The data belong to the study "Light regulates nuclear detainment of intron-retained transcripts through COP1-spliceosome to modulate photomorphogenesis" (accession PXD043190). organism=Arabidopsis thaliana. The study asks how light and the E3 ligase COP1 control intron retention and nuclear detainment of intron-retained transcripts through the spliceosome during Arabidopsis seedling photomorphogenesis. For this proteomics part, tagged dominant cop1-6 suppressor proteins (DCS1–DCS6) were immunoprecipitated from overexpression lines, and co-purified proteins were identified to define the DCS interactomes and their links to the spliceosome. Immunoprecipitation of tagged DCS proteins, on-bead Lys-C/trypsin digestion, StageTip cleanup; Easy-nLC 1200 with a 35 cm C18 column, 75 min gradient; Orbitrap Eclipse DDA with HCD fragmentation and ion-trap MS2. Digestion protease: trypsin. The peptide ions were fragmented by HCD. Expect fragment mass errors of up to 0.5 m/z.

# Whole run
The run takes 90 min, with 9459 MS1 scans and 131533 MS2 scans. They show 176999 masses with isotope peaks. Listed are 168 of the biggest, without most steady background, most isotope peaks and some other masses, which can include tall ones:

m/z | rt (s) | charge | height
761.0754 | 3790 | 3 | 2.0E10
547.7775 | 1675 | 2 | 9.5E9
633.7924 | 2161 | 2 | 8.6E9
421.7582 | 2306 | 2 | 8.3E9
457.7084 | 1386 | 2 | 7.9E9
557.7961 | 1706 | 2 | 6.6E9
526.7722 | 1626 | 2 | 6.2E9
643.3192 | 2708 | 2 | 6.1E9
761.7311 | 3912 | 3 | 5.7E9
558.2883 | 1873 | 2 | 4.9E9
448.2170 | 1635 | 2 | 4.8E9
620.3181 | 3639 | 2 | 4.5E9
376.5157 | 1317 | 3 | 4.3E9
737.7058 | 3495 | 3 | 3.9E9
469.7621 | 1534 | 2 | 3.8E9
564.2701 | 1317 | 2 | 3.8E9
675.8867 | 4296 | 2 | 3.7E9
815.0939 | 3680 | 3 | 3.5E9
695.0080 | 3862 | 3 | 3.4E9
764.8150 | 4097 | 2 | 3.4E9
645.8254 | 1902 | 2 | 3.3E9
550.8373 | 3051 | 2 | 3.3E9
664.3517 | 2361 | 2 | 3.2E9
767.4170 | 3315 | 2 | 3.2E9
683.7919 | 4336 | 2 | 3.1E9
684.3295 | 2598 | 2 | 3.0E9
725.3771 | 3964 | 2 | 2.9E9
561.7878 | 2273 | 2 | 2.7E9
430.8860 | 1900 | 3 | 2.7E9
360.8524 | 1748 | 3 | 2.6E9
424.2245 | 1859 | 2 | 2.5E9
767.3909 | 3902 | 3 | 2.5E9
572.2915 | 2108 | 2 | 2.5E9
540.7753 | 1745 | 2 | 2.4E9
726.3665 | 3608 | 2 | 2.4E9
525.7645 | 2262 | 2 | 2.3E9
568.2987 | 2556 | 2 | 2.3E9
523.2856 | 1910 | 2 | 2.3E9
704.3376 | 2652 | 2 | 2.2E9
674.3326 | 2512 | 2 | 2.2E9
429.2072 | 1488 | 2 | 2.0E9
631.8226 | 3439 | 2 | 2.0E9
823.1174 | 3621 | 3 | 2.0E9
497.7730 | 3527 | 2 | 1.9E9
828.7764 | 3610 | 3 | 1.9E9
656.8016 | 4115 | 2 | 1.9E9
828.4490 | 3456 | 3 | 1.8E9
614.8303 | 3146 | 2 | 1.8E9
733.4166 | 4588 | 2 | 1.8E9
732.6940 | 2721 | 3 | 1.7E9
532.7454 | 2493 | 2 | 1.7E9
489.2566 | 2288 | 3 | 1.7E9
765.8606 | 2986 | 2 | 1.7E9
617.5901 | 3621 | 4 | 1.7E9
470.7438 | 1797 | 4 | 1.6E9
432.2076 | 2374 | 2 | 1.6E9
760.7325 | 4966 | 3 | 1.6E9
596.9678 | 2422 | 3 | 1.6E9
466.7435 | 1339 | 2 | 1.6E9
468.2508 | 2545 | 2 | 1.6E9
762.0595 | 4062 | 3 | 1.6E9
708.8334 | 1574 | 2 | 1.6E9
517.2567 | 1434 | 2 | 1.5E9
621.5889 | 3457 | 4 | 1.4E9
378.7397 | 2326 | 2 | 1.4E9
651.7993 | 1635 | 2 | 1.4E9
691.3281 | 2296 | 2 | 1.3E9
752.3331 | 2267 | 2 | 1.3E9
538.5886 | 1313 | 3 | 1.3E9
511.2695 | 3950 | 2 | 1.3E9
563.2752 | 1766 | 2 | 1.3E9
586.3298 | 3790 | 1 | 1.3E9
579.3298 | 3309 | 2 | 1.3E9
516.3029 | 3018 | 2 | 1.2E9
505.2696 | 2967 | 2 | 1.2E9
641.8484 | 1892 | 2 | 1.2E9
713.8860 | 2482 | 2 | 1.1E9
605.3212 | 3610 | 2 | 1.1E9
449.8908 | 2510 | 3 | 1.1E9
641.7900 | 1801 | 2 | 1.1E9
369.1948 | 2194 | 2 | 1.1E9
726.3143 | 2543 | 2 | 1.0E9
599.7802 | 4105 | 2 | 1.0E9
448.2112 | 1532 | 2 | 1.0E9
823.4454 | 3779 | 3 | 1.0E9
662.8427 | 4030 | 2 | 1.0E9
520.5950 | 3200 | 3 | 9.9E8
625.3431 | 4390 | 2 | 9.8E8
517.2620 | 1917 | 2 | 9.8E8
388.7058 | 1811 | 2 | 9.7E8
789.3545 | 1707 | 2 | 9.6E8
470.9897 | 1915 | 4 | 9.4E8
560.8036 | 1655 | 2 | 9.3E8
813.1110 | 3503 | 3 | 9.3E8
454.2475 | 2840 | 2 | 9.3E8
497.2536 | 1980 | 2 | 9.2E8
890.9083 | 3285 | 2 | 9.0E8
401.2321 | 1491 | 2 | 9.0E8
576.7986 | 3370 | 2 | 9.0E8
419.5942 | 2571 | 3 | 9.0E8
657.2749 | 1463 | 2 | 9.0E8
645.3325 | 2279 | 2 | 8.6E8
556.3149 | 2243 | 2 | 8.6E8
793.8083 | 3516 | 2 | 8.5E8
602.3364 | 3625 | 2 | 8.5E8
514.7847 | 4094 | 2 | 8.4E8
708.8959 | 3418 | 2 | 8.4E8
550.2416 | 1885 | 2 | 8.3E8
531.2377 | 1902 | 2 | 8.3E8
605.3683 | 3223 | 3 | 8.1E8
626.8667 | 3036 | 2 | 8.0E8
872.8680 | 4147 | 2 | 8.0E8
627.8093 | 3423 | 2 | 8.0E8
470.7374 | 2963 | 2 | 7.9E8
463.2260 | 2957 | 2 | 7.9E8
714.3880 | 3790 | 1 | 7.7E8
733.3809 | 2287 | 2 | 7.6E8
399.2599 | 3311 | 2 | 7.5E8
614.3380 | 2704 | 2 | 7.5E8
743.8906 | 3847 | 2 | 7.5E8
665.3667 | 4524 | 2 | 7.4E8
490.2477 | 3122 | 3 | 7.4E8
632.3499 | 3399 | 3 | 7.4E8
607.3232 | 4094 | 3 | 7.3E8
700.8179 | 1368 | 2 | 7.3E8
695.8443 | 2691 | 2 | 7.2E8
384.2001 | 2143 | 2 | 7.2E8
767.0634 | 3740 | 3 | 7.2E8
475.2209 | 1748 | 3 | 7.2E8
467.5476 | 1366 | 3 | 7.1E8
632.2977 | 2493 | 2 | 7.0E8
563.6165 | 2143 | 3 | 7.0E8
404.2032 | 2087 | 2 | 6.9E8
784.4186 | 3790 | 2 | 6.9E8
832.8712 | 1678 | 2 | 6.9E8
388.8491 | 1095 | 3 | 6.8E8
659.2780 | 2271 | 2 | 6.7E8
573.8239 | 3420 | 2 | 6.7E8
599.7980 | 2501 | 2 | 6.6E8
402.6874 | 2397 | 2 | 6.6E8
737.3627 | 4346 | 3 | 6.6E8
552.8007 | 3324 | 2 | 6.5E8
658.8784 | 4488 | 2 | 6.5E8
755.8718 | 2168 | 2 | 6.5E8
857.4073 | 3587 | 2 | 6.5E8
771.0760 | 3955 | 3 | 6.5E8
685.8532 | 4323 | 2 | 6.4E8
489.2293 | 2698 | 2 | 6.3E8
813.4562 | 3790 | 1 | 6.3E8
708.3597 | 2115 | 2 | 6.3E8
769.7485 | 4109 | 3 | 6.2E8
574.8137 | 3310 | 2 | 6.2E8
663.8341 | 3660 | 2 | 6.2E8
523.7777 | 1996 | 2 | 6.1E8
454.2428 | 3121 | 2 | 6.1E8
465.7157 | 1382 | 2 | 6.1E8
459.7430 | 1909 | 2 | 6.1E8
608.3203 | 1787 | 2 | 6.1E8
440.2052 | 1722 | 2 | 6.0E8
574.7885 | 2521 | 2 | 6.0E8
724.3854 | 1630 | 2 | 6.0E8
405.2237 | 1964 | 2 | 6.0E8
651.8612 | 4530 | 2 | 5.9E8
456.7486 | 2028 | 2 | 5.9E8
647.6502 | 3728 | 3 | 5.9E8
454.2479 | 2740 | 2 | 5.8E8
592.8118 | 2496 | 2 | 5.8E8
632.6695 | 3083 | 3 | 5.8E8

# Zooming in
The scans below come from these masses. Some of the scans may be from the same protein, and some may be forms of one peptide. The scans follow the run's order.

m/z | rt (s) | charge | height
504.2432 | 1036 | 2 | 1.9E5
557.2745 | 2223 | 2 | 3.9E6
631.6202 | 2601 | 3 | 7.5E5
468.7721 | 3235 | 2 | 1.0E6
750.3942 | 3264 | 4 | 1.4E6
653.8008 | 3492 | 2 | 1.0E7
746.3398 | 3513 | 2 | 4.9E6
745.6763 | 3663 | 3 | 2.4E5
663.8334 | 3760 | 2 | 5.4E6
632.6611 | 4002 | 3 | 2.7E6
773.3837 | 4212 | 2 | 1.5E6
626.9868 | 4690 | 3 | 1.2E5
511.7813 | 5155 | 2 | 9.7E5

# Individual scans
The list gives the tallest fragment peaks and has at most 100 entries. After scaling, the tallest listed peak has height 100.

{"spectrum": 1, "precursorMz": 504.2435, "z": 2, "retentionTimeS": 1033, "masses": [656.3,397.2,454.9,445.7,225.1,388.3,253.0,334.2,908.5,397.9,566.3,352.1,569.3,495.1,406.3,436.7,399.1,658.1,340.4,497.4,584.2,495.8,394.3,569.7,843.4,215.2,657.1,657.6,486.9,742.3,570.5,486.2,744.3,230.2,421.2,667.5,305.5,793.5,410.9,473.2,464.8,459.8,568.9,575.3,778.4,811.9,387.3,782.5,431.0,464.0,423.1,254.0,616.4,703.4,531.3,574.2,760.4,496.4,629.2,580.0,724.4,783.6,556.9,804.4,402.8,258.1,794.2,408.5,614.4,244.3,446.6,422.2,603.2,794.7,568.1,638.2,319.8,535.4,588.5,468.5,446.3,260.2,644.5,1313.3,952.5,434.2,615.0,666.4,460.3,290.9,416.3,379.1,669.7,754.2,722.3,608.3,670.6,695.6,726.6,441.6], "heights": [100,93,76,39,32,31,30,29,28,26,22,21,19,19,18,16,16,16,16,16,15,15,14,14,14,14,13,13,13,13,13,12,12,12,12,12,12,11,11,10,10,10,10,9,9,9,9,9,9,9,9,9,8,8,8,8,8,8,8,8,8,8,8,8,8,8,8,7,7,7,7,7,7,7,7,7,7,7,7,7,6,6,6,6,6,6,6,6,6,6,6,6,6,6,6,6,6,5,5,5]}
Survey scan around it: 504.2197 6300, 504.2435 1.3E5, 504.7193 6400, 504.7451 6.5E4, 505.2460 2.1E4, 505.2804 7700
Labelled peaks:
ion	m/z
y6	656.3
y7++	397.2
y8++	454.9
y8-H2O++	445.7
b3-H2O	334.2
y8	908.5
b3	352.1
y5	569.3
prec-H2O++	495.1
y4	406.3
b5-H2O	584.2
b8-H2O	843.4
b2	215.2
b7-H2O	742.3
y2-H2O	230.2
b4-H2O	421.2
y7	793.5
b6	703.4
b7	760.4
Top hit: VDHSYTGTK
How sure: 0.99
Protein: 110 kDa U5 small nuclear ribonucleoprotein component CLO (CLO, Q9LNC5) (or a close relative)

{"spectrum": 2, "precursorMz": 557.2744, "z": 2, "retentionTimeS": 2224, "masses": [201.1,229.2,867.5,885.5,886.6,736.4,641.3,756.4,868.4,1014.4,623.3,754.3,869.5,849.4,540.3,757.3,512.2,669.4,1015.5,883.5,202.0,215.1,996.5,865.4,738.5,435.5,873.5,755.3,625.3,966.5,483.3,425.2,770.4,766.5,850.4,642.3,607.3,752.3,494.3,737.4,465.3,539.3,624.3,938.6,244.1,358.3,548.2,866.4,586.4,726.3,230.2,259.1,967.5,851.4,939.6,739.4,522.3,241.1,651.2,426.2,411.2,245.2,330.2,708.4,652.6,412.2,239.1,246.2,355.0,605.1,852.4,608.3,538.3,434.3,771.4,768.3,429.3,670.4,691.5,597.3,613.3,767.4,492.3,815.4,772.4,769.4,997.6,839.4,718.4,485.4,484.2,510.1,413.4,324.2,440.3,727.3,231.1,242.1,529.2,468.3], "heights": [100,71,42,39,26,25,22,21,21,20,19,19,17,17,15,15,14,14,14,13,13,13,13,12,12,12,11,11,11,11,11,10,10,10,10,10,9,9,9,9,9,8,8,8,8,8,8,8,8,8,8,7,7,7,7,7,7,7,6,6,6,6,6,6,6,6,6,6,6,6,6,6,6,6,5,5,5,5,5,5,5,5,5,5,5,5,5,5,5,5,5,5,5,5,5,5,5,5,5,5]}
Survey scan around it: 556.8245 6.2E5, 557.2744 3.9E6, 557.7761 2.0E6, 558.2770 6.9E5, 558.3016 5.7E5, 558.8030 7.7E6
Labelled peaks:
ion	m/z
a2	201.1
b2	229.2
y8-H2O	867.5
y8	885.5
y8 M+1	886.6
y7	756.4
y8-H2O M+1	868.4
y9	1014.4
y6	669.4
y9 M+1	1015.5
y9-H2O	996.5
y4	483.3
y4-H2O	465.3
b3	358.3
y2	245.2
a3	330.2
b7	768.3
y6 M+1	670.4
b6-H2O	613.3
y9-H2O M+1	997.6
Top hit: VEESGEHTIL
How sure: 0.99
Protein: 110 kDa U5 small nuclear ribonucleoprotein component CLO (CLO, Q9LNC5) (or a close relative)

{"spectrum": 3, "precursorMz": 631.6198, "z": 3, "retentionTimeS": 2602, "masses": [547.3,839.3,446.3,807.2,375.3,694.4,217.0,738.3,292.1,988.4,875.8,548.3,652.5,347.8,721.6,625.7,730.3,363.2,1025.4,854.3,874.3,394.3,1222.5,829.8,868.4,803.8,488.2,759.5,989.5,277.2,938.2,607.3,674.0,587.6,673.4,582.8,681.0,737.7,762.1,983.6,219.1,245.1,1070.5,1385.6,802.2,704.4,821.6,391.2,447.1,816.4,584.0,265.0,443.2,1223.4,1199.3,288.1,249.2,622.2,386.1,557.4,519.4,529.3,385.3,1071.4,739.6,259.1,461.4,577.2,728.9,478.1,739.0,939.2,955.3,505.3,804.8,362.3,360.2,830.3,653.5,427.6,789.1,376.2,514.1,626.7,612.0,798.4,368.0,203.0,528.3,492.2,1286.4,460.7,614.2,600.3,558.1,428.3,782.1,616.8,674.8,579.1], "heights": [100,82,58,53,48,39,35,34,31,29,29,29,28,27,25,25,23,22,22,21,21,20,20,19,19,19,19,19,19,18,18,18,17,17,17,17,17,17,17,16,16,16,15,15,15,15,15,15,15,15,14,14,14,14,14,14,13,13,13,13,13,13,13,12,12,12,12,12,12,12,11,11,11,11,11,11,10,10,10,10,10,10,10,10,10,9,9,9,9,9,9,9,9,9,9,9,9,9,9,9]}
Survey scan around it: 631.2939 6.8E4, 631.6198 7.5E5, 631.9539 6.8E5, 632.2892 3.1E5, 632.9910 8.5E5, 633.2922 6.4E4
Labelled peaks:
ion	m/z
y5	547.3
y15++	839.3
y4	446.3
y3	375.3
y6	694.4
b2	217.0
y5 M+1	548.3
y6++	347.8
y9	1025.4
b8	868.4
b15++	803.8
b6	607.3
b12++	674.0
y13++	762.1
b10	1070.5
y12	1385.6
y2	288.1
y5-H2O	529.3
b10 M+1	1071.4
b9++	478.1
y3 M+1	376.2
b11++	600.3
y4-H2O	428.3
Top hit: DTPGHVNFSDEM[+15.9949]TASLR
How sure: 0.99
Protein: 110 kDa U5 small nuclear ribonucleoprotein component CLO (CLO, Q9LNC5)

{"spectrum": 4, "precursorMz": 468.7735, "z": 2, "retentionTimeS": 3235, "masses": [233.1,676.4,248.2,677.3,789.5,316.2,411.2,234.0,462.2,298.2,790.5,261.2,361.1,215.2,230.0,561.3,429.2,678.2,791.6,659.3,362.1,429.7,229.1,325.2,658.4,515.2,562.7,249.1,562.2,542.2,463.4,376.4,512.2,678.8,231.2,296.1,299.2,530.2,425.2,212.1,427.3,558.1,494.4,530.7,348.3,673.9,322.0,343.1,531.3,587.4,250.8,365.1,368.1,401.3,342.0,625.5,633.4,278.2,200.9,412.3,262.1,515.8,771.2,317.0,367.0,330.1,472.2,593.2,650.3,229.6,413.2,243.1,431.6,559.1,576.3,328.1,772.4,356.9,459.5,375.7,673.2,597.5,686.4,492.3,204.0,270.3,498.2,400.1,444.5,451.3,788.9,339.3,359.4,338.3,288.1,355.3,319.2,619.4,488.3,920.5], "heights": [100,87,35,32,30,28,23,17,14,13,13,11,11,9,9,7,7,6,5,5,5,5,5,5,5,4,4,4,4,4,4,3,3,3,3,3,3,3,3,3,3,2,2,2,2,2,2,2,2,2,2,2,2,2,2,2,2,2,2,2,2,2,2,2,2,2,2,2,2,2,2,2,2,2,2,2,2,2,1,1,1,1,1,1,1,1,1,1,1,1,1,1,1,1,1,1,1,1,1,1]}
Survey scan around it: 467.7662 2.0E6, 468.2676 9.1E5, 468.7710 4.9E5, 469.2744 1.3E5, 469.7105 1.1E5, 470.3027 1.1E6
Labelled peaks:
ion	m/z
a2	233.1
y6	676.4
y2	248.2
y6 M+1	677.3
y7	789.5
y4	462.2
b2	261.2
y3	361.1
y2-H2O	230.0
y5	561.3
y6-NH3	659.3
y6-H2O	658.4
y5 M+1	562.2
y4 M+1	463.4
b3	376.4
y3-H2O	343.1
Top hit: FLDVTLTK
How sure: 0.99
Protein: CTP synthase (AT9943_LOCUS14612, A0A7G2EX18)

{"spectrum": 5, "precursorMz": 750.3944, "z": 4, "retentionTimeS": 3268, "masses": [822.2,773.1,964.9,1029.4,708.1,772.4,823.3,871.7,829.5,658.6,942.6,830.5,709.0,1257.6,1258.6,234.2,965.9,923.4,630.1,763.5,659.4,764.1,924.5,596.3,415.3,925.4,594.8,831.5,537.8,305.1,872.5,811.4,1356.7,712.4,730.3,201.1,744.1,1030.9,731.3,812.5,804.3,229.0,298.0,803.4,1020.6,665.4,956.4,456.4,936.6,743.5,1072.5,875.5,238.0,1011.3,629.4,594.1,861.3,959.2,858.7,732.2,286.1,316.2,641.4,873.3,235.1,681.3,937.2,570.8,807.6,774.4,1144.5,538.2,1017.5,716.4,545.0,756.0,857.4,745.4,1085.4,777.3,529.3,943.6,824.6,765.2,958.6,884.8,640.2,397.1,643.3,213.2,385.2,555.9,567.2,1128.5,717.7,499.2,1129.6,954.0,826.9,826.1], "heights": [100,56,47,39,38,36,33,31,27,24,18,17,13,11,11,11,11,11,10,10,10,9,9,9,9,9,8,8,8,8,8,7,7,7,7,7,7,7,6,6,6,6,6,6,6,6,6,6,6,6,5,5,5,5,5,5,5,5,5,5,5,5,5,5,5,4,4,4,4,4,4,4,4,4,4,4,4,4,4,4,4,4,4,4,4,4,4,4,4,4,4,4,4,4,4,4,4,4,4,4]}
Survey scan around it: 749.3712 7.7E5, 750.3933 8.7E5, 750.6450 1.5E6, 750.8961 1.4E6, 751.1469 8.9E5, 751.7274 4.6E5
Labelled peaks:
ion	m/z
y16++	822.2
y19++	964.9
y20++	1029.4
y14++	708.1
y15++	772.4
y17++	871.7
b7	829.5
y13++	658.6
b8	942.6
b7 M+1	830.5
b11	1257.6
b11 M+1	1258.6
y2	234.2
y15-H2O++	763.5
b7++	415.3
y12++	594.8
y3	305.1
b12	1356.7
b6	730.3
y9	803.4
b8 M+1	943.6
b10	1128.5
Top hit: IKEETEVIEGEVVEVQIDRPASSGVASK
How sure: 0.99
Protein: RuvB-like helicase (AT9943_LOCUS23344, A0A7G2FL66)

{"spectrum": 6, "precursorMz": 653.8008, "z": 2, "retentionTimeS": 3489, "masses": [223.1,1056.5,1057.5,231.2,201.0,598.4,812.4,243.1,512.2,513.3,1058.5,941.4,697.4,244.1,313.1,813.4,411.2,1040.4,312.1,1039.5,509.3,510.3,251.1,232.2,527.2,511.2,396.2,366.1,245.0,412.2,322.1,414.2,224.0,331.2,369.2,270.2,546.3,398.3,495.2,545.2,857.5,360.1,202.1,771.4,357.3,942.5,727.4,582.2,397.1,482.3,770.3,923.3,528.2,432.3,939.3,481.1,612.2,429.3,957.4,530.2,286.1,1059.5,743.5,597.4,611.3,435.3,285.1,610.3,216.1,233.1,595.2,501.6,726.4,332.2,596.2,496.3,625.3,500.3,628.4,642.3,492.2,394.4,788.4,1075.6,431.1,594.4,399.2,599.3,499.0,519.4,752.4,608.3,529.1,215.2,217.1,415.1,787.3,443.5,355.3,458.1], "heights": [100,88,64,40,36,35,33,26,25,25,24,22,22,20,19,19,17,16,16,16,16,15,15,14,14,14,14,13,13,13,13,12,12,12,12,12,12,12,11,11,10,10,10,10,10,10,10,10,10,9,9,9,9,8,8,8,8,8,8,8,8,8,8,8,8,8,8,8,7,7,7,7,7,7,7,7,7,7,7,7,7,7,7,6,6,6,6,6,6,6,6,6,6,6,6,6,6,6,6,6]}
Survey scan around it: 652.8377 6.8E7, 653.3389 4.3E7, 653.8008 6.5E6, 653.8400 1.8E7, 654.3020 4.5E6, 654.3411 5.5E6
Labelled peaks:
ion	m/z
a2	223.1
y8	1056.5
y8 M+1	1057.5
y4	598.4
y6	812.4
y7	941.4
y5	697.4
y6 M+1	813.4
y8-NH3	1039.5
b2	251.1
b3	366.1
y2	322.1
b4	495.2
y7 M+1	942.5
a8	957.4
y3	435.3
y4 M+1	599.3
Top hit: SYDEDVYIFR
How sure: 0.99
Protein: 110 kDa U5 small nuclear ribonucleoprotein component CLO (CLO, Q9LNC5) (or a close relative)

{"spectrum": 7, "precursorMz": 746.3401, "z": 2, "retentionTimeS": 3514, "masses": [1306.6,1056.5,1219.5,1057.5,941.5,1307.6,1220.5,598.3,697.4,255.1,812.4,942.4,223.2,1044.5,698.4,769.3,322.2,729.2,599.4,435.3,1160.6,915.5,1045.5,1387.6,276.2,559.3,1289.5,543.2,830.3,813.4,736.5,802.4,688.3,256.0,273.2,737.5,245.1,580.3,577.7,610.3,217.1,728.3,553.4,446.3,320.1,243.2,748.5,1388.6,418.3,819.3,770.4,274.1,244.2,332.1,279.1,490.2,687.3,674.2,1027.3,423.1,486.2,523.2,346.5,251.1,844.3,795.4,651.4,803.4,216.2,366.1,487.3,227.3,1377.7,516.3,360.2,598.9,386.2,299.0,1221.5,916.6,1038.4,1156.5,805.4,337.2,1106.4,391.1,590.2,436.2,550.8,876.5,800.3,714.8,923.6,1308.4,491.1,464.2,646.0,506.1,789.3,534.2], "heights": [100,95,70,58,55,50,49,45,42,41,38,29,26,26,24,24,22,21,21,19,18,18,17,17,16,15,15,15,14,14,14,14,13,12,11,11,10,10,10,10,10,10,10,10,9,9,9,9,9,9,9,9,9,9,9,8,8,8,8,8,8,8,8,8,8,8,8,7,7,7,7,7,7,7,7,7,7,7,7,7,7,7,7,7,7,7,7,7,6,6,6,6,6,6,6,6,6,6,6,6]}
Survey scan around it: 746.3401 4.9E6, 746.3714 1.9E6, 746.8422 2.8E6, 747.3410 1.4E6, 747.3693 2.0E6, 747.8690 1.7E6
Relative to scan 6, this peptide measures about 185.08 Da heavier. The peaks in common include that scan's y2, y3, y4, y5, y6, y7 and y8. Moved by the same mass: that scan's b2 to 436.2 (b4 here).
Labelled peaks:
ion	m/z
y10	1306.6
y8	1056.5
y9	1219.5
y7	941.5
y10 M+1	1307.6
y9 M+1	1220.5
y4	598.3
y5	697.4
b3-H2O	255.1
y6	812.4
y7 M+1	942.4
y5 M+1	698.4
y2	322.2
y3	435.3
y6 M+1	813.4
b3	273.2
a3	245.1
y4-H2O	580.3
y9++	610.3
y3-NH3 or b4-H2O	418.3
a5	523.2
y11	1377.7
y8-H2O	1038.4
b4	436.2
b5-NH3	534.2
Top hit: NASYDEDVYIFR
How sure: 0.99
Protein: 110 kDa U5 small nuclear ribonucleoprotein component CLO (CLO, Q9LNC5) (or a close relative)

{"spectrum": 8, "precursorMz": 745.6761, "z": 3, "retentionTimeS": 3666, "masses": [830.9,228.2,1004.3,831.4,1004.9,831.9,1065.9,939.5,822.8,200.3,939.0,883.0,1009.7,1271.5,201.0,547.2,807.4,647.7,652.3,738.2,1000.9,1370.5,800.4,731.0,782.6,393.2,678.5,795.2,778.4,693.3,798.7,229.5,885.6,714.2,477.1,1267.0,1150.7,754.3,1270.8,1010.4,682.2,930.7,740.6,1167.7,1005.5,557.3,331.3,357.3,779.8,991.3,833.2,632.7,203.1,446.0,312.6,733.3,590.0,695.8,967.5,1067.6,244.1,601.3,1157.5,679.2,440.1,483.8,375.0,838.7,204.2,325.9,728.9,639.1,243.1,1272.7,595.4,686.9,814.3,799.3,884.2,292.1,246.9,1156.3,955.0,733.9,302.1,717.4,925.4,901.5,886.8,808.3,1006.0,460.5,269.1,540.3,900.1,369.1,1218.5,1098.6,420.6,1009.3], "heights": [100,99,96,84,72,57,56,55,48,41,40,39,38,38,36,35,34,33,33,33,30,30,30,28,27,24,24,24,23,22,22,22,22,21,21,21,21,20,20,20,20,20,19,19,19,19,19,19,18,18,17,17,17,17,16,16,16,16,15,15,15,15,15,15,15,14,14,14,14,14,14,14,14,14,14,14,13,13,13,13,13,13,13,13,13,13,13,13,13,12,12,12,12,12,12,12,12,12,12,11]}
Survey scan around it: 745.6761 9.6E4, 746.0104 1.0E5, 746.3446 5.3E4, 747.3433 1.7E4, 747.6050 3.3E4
Labelled peaks:
ion	m/z
y15++	830.9
b2	228.2
y18++	1004.3
a2	200.3
y17++	939.0
y9	1009.7
y5	547.2
y7	807.4
y14++	782.6
y6	678.5
y13++	754.3
b5-H2O	557.3
a3	331.3
y3-H2O	357.3
y7 M+1	808.3
b10++	540.3
Top hit: NIMDTPGHVNFSDEMTASLR
How sure: 0.99
Protein: 110 kDa U5 small nuclear ribonucleoprotein component CLO (CLO, Q9LNC5)

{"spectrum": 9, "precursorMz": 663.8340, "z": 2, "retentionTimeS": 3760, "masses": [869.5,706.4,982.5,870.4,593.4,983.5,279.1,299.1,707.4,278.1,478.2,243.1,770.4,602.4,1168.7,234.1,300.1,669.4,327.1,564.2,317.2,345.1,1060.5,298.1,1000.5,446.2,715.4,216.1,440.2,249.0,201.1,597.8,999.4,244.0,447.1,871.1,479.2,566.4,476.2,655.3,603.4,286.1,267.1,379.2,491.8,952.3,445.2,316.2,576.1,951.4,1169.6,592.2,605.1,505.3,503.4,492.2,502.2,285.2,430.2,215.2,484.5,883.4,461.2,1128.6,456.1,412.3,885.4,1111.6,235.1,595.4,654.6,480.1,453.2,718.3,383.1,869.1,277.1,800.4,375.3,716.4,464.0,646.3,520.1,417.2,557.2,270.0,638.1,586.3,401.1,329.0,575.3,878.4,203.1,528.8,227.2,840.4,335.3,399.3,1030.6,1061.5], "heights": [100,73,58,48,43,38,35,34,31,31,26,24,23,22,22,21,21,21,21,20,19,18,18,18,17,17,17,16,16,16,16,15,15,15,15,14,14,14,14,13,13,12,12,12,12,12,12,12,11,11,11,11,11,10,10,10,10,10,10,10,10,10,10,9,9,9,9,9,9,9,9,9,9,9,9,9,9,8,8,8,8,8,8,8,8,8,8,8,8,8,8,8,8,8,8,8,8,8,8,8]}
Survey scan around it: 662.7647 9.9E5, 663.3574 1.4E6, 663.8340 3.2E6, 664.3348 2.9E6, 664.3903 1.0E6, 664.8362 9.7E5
Labelled peaks:
ion	m/z
y7	869.5
y6	706.4
y8	982.5
y7 M+1	870.4
y5	593.4
y8 M+1	983.5
y6 M+1	707.4
y2	278.1
y4	478.2
y10	1168.7
b4-H2O	327.1
a4	317.2
b4	345.1
b3	216.1
b5-H2O	440.2
y8++	491.8
y10 M+1	1169.6
a5	430.2
y9	1111.6
y5-H2O	575.3
Top hit: GTGELYLDSIMK
How sure: 0.99
Protein: 110 kDa U5 small nuclear ribonucleoprotein component CLO (CLO, Q9LNC5)

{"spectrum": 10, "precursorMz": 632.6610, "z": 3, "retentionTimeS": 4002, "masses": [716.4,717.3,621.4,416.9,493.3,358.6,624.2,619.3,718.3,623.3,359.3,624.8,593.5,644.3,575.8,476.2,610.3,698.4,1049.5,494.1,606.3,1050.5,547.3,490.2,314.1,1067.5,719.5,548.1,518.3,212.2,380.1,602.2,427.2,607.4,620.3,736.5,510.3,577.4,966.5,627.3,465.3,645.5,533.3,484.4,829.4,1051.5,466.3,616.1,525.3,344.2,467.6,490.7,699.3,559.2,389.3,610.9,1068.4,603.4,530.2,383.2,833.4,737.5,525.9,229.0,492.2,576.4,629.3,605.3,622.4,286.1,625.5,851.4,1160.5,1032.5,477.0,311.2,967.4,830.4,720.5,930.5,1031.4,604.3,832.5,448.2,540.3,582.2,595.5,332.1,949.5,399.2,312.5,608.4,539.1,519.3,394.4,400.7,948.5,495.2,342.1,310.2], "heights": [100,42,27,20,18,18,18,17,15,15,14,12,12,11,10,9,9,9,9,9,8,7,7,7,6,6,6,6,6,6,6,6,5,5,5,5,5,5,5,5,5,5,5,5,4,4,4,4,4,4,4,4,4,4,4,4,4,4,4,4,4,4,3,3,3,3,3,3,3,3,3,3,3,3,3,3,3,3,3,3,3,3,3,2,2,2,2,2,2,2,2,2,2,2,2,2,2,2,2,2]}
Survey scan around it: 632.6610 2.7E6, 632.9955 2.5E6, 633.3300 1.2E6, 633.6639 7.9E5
Labelled peaks:
ion	m/z
y6	716.4
y6 M+1	717.3
b5-NH3	493.3
y6++	358.6
y5	619.3
b6	623.3
y6-H2O	698.4
b10-H2O	1049.5
b10-H2O M+1	1050.5
b10	1067.5
y4	518.3
y5 M+1	620.3
b7	736.5
b5	510.3
b9	966.5
y7	829.4
y3	389.3
b10 M+1	1068.4
b8	851.4
y10	1160.5
b9 M+1	967.4
y7 M+1	830.4
y8	930.5
y4 M+1	519.3
Top hit: QGPNILLDDTLPTEVDR
How sure: 0.99
Protein: 110 kDa U5 small nuclear ribonucleoprotein component CLO (CLO, Q9LNC5)

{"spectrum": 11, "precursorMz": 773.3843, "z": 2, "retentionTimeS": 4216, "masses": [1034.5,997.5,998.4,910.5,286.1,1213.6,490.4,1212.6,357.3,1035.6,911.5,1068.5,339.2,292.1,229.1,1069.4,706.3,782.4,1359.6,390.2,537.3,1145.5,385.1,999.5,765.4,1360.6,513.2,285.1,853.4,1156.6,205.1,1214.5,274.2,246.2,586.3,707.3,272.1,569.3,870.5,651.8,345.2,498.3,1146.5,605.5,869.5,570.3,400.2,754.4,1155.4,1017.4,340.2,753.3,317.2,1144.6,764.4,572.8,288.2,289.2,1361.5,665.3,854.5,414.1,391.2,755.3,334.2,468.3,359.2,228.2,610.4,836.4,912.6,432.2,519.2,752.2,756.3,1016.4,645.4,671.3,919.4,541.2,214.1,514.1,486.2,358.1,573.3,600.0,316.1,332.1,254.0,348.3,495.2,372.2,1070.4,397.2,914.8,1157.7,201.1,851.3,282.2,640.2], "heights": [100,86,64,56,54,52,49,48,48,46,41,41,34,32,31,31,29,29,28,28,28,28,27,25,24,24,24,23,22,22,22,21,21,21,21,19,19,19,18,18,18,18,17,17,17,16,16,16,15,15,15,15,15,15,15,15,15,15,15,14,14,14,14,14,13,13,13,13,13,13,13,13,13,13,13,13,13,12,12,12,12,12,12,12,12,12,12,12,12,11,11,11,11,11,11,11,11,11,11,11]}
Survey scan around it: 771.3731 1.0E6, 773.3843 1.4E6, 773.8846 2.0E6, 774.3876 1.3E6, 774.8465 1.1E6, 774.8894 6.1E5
Labelled peaks:
ion	m/z
y9	997.5
y9 M+1	998.4
y8	910.5
y4	490.4
y12	1212.6
y8 M+1	911.5
y10	1068.5
y2-NH3	229.1
y10 M+1	1069.4
y6	706.3
y13	1359.6
y13 M+1	1360.6
y7	853.4
y2	246.2
y5	605.5
y11	1155.4
prec-H2O++	764.4
y7 M+1	854.5
b4	391.2
b3	334.2
y3	359.2
y2-H2O	228.2
Top hit: SVFGSASGFTDMLVK
How sure: 0.99
Protein: 110 kDa U5 small nuclear ribonucleoprotein component CLO (CLO, Q9LNC5) (or a close relative)

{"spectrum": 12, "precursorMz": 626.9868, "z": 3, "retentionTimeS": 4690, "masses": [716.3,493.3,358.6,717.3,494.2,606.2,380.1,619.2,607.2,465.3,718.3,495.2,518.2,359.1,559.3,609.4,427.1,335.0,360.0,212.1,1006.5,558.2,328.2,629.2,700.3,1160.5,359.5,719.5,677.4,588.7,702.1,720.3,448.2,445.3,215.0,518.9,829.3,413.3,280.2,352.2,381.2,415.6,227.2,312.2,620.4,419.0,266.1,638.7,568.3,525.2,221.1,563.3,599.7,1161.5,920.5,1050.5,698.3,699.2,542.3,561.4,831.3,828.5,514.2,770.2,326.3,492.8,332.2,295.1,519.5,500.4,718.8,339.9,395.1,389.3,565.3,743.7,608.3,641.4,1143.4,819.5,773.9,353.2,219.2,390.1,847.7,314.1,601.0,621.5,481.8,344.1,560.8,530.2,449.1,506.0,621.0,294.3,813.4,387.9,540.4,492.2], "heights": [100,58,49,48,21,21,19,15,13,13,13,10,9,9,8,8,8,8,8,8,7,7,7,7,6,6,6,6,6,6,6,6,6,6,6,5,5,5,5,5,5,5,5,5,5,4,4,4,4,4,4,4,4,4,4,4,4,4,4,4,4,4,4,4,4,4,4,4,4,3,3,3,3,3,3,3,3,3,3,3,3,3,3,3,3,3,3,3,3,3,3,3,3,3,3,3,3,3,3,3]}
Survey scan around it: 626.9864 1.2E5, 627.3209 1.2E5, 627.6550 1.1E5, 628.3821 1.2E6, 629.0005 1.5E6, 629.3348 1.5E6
Compared with scan 10, the neutral mass is about 17.02 Da lighter. The peaks in common include that scan's y4, y5, y6, y6++ and y10. Moved by the same mass: scan 10's b5 to 493.3, b6 to 606.2, b10 to 1050.5.
Labelled peaks:
ion	m/z
y6	716.3
b5	493.3
y6++	358.6
y6 M+1	717.3
b5 M+1	494.2
b6	606.2
b4	380.1
y5	619.2
y4	518.2
y10	1160.5
b4 M+1	381.2
b3	266.1
y10 M+1	1161.5
b10	1050.5
y6-H2O	698.3
Top hit: [-17.0265]-QGPNILLDDTLPTEVDR
How sure: 0.99
Protein: 110 kDa U5 small nuclear ribonucleoprotein component CLO (CLO, Q9LNC5)

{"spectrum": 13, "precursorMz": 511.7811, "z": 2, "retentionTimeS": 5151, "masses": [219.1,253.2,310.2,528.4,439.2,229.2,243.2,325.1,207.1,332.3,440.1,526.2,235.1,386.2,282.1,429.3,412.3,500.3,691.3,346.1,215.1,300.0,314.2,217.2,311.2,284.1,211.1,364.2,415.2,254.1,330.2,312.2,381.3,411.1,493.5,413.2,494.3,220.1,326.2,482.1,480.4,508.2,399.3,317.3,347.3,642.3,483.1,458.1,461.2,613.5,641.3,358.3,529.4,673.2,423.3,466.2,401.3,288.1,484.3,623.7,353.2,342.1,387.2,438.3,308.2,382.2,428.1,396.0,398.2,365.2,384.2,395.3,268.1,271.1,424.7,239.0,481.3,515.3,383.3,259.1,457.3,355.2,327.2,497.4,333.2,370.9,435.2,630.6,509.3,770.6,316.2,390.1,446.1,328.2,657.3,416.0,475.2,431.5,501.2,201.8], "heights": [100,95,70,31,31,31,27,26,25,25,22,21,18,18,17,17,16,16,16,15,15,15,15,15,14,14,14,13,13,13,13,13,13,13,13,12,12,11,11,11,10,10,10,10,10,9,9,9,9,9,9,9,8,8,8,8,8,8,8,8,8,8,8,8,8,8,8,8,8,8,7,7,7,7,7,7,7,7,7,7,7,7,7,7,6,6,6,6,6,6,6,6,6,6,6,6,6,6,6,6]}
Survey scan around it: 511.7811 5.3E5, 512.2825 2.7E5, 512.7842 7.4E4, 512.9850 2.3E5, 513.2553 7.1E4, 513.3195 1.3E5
Labelled peaks:
ion	m/z
b2	219.1
y2	253.2
b5	528.4
b3	332.3
b4	429.3
y6	691.3
b3-H2O	314.2
y3-H2O	364.2
b6	641.3
b5 M+1	529.4
y3	382.2
b7	770.6
Top hit: AFLPVIESF
How sure: 0.98
Protein: 110 kDa U5 small nuclear ribonucleoprotein component CLO (CLO, Q9LNC5) (or a close relative)

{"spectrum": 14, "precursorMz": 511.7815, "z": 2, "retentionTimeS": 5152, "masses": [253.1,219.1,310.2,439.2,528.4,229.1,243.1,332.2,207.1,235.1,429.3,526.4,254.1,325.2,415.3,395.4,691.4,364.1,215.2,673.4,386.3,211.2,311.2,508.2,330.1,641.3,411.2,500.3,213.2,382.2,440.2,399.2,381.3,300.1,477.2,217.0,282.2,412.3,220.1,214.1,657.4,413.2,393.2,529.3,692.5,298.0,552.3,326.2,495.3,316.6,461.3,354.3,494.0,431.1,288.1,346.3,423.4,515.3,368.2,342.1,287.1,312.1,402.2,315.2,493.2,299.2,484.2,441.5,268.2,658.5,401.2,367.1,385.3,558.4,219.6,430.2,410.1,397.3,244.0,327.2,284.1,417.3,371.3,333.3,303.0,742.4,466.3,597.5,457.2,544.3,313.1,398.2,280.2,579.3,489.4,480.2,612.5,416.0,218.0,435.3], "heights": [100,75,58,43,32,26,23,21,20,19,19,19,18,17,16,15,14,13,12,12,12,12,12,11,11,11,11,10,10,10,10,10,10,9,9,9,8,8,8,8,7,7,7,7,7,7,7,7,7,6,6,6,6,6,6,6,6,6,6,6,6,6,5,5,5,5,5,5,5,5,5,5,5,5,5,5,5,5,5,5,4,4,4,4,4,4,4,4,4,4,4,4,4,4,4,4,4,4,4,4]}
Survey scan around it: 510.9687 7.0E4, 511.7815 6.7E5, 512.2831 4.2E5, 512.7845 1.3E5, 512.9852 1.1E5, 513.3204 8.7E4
The same precursor as scan 13 and at about the same time. Shared peaks include scan 13's b2, b3, b4, b5, b6, y2, y3 and y6.
Labelled peaks:
ion	m/z
y2	253.1
b2	219.1
b5	528.4
b3	332.2
y2-H2O	235.1
b4	429.3
y6	691.4
y6-H2O	673.4
b6	641.3
y3	382.2
y4-H2O	477.2
b5 M+1	529.3
y6 M+1	692.5
y4	495.3
b4 M+1	430.2
Top hit: AFLPVIESF
How sure: 0.99
Protein: 110 kDa U5 small nuclear ribonucleoprotein component CLO (CLO, Q9LNC5) (or a close relative)

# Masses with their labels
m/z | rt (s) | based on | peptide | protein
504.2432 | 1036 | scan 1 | VDHSYTGTK | CLO (or a close relative)
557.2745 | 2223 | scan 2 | VEESGEHTIL | CLO (or a close relative)
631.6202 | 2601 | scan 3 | DTPGHVNFSDEM[+15.9949]TASLR | CLO
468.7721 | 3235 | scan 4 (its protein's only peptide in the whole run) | FLDVTLTK | CTP synthase (A0A7G2EX18) (rests on one peptide)
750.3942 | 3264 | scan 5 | IKEETEVIEGEVVEVQIDRPASSGVASK | RuvB-like helicase (A0A7G2FL66)
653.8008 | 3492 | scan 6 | SYDEDVYIFR | CLO (or a close relative)
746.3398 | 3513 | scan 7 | NASYDEDVYIFR | CLO (or a close relative)
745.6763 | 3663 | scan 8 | NIMDTPGHVNFSDEMTASLR | CLO
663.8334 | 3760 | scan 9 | GTGELYLDSIMK | CLO
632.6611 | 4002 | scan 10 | QGPNILLDDTLPTEVDR | CLO
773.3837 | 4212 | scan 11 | SVFGSASGFTDMLVK | CLO (or a close relative)
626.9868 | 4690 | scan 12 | [-17.0265]-QGPNILLDDTLPTEVDR | CLO
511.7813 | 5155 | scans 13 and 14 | AFLPVIESF | CLO (or a close relative)

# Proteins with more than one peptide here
- Scans 1, 2, 3, 6, 7, 8, 9, 10, 11, 12, 13 and 14: 10 peptides of 110 kDa U5 small nuclear ribonucleoprotein component CLO (CLO, Q9LNC5). These scans cover residues 212-231, 436-450, 463-471, 581-592, 635-656, 754-770 and 887-895 of its 987 residues. 6 of the peptides could also come from a close relative.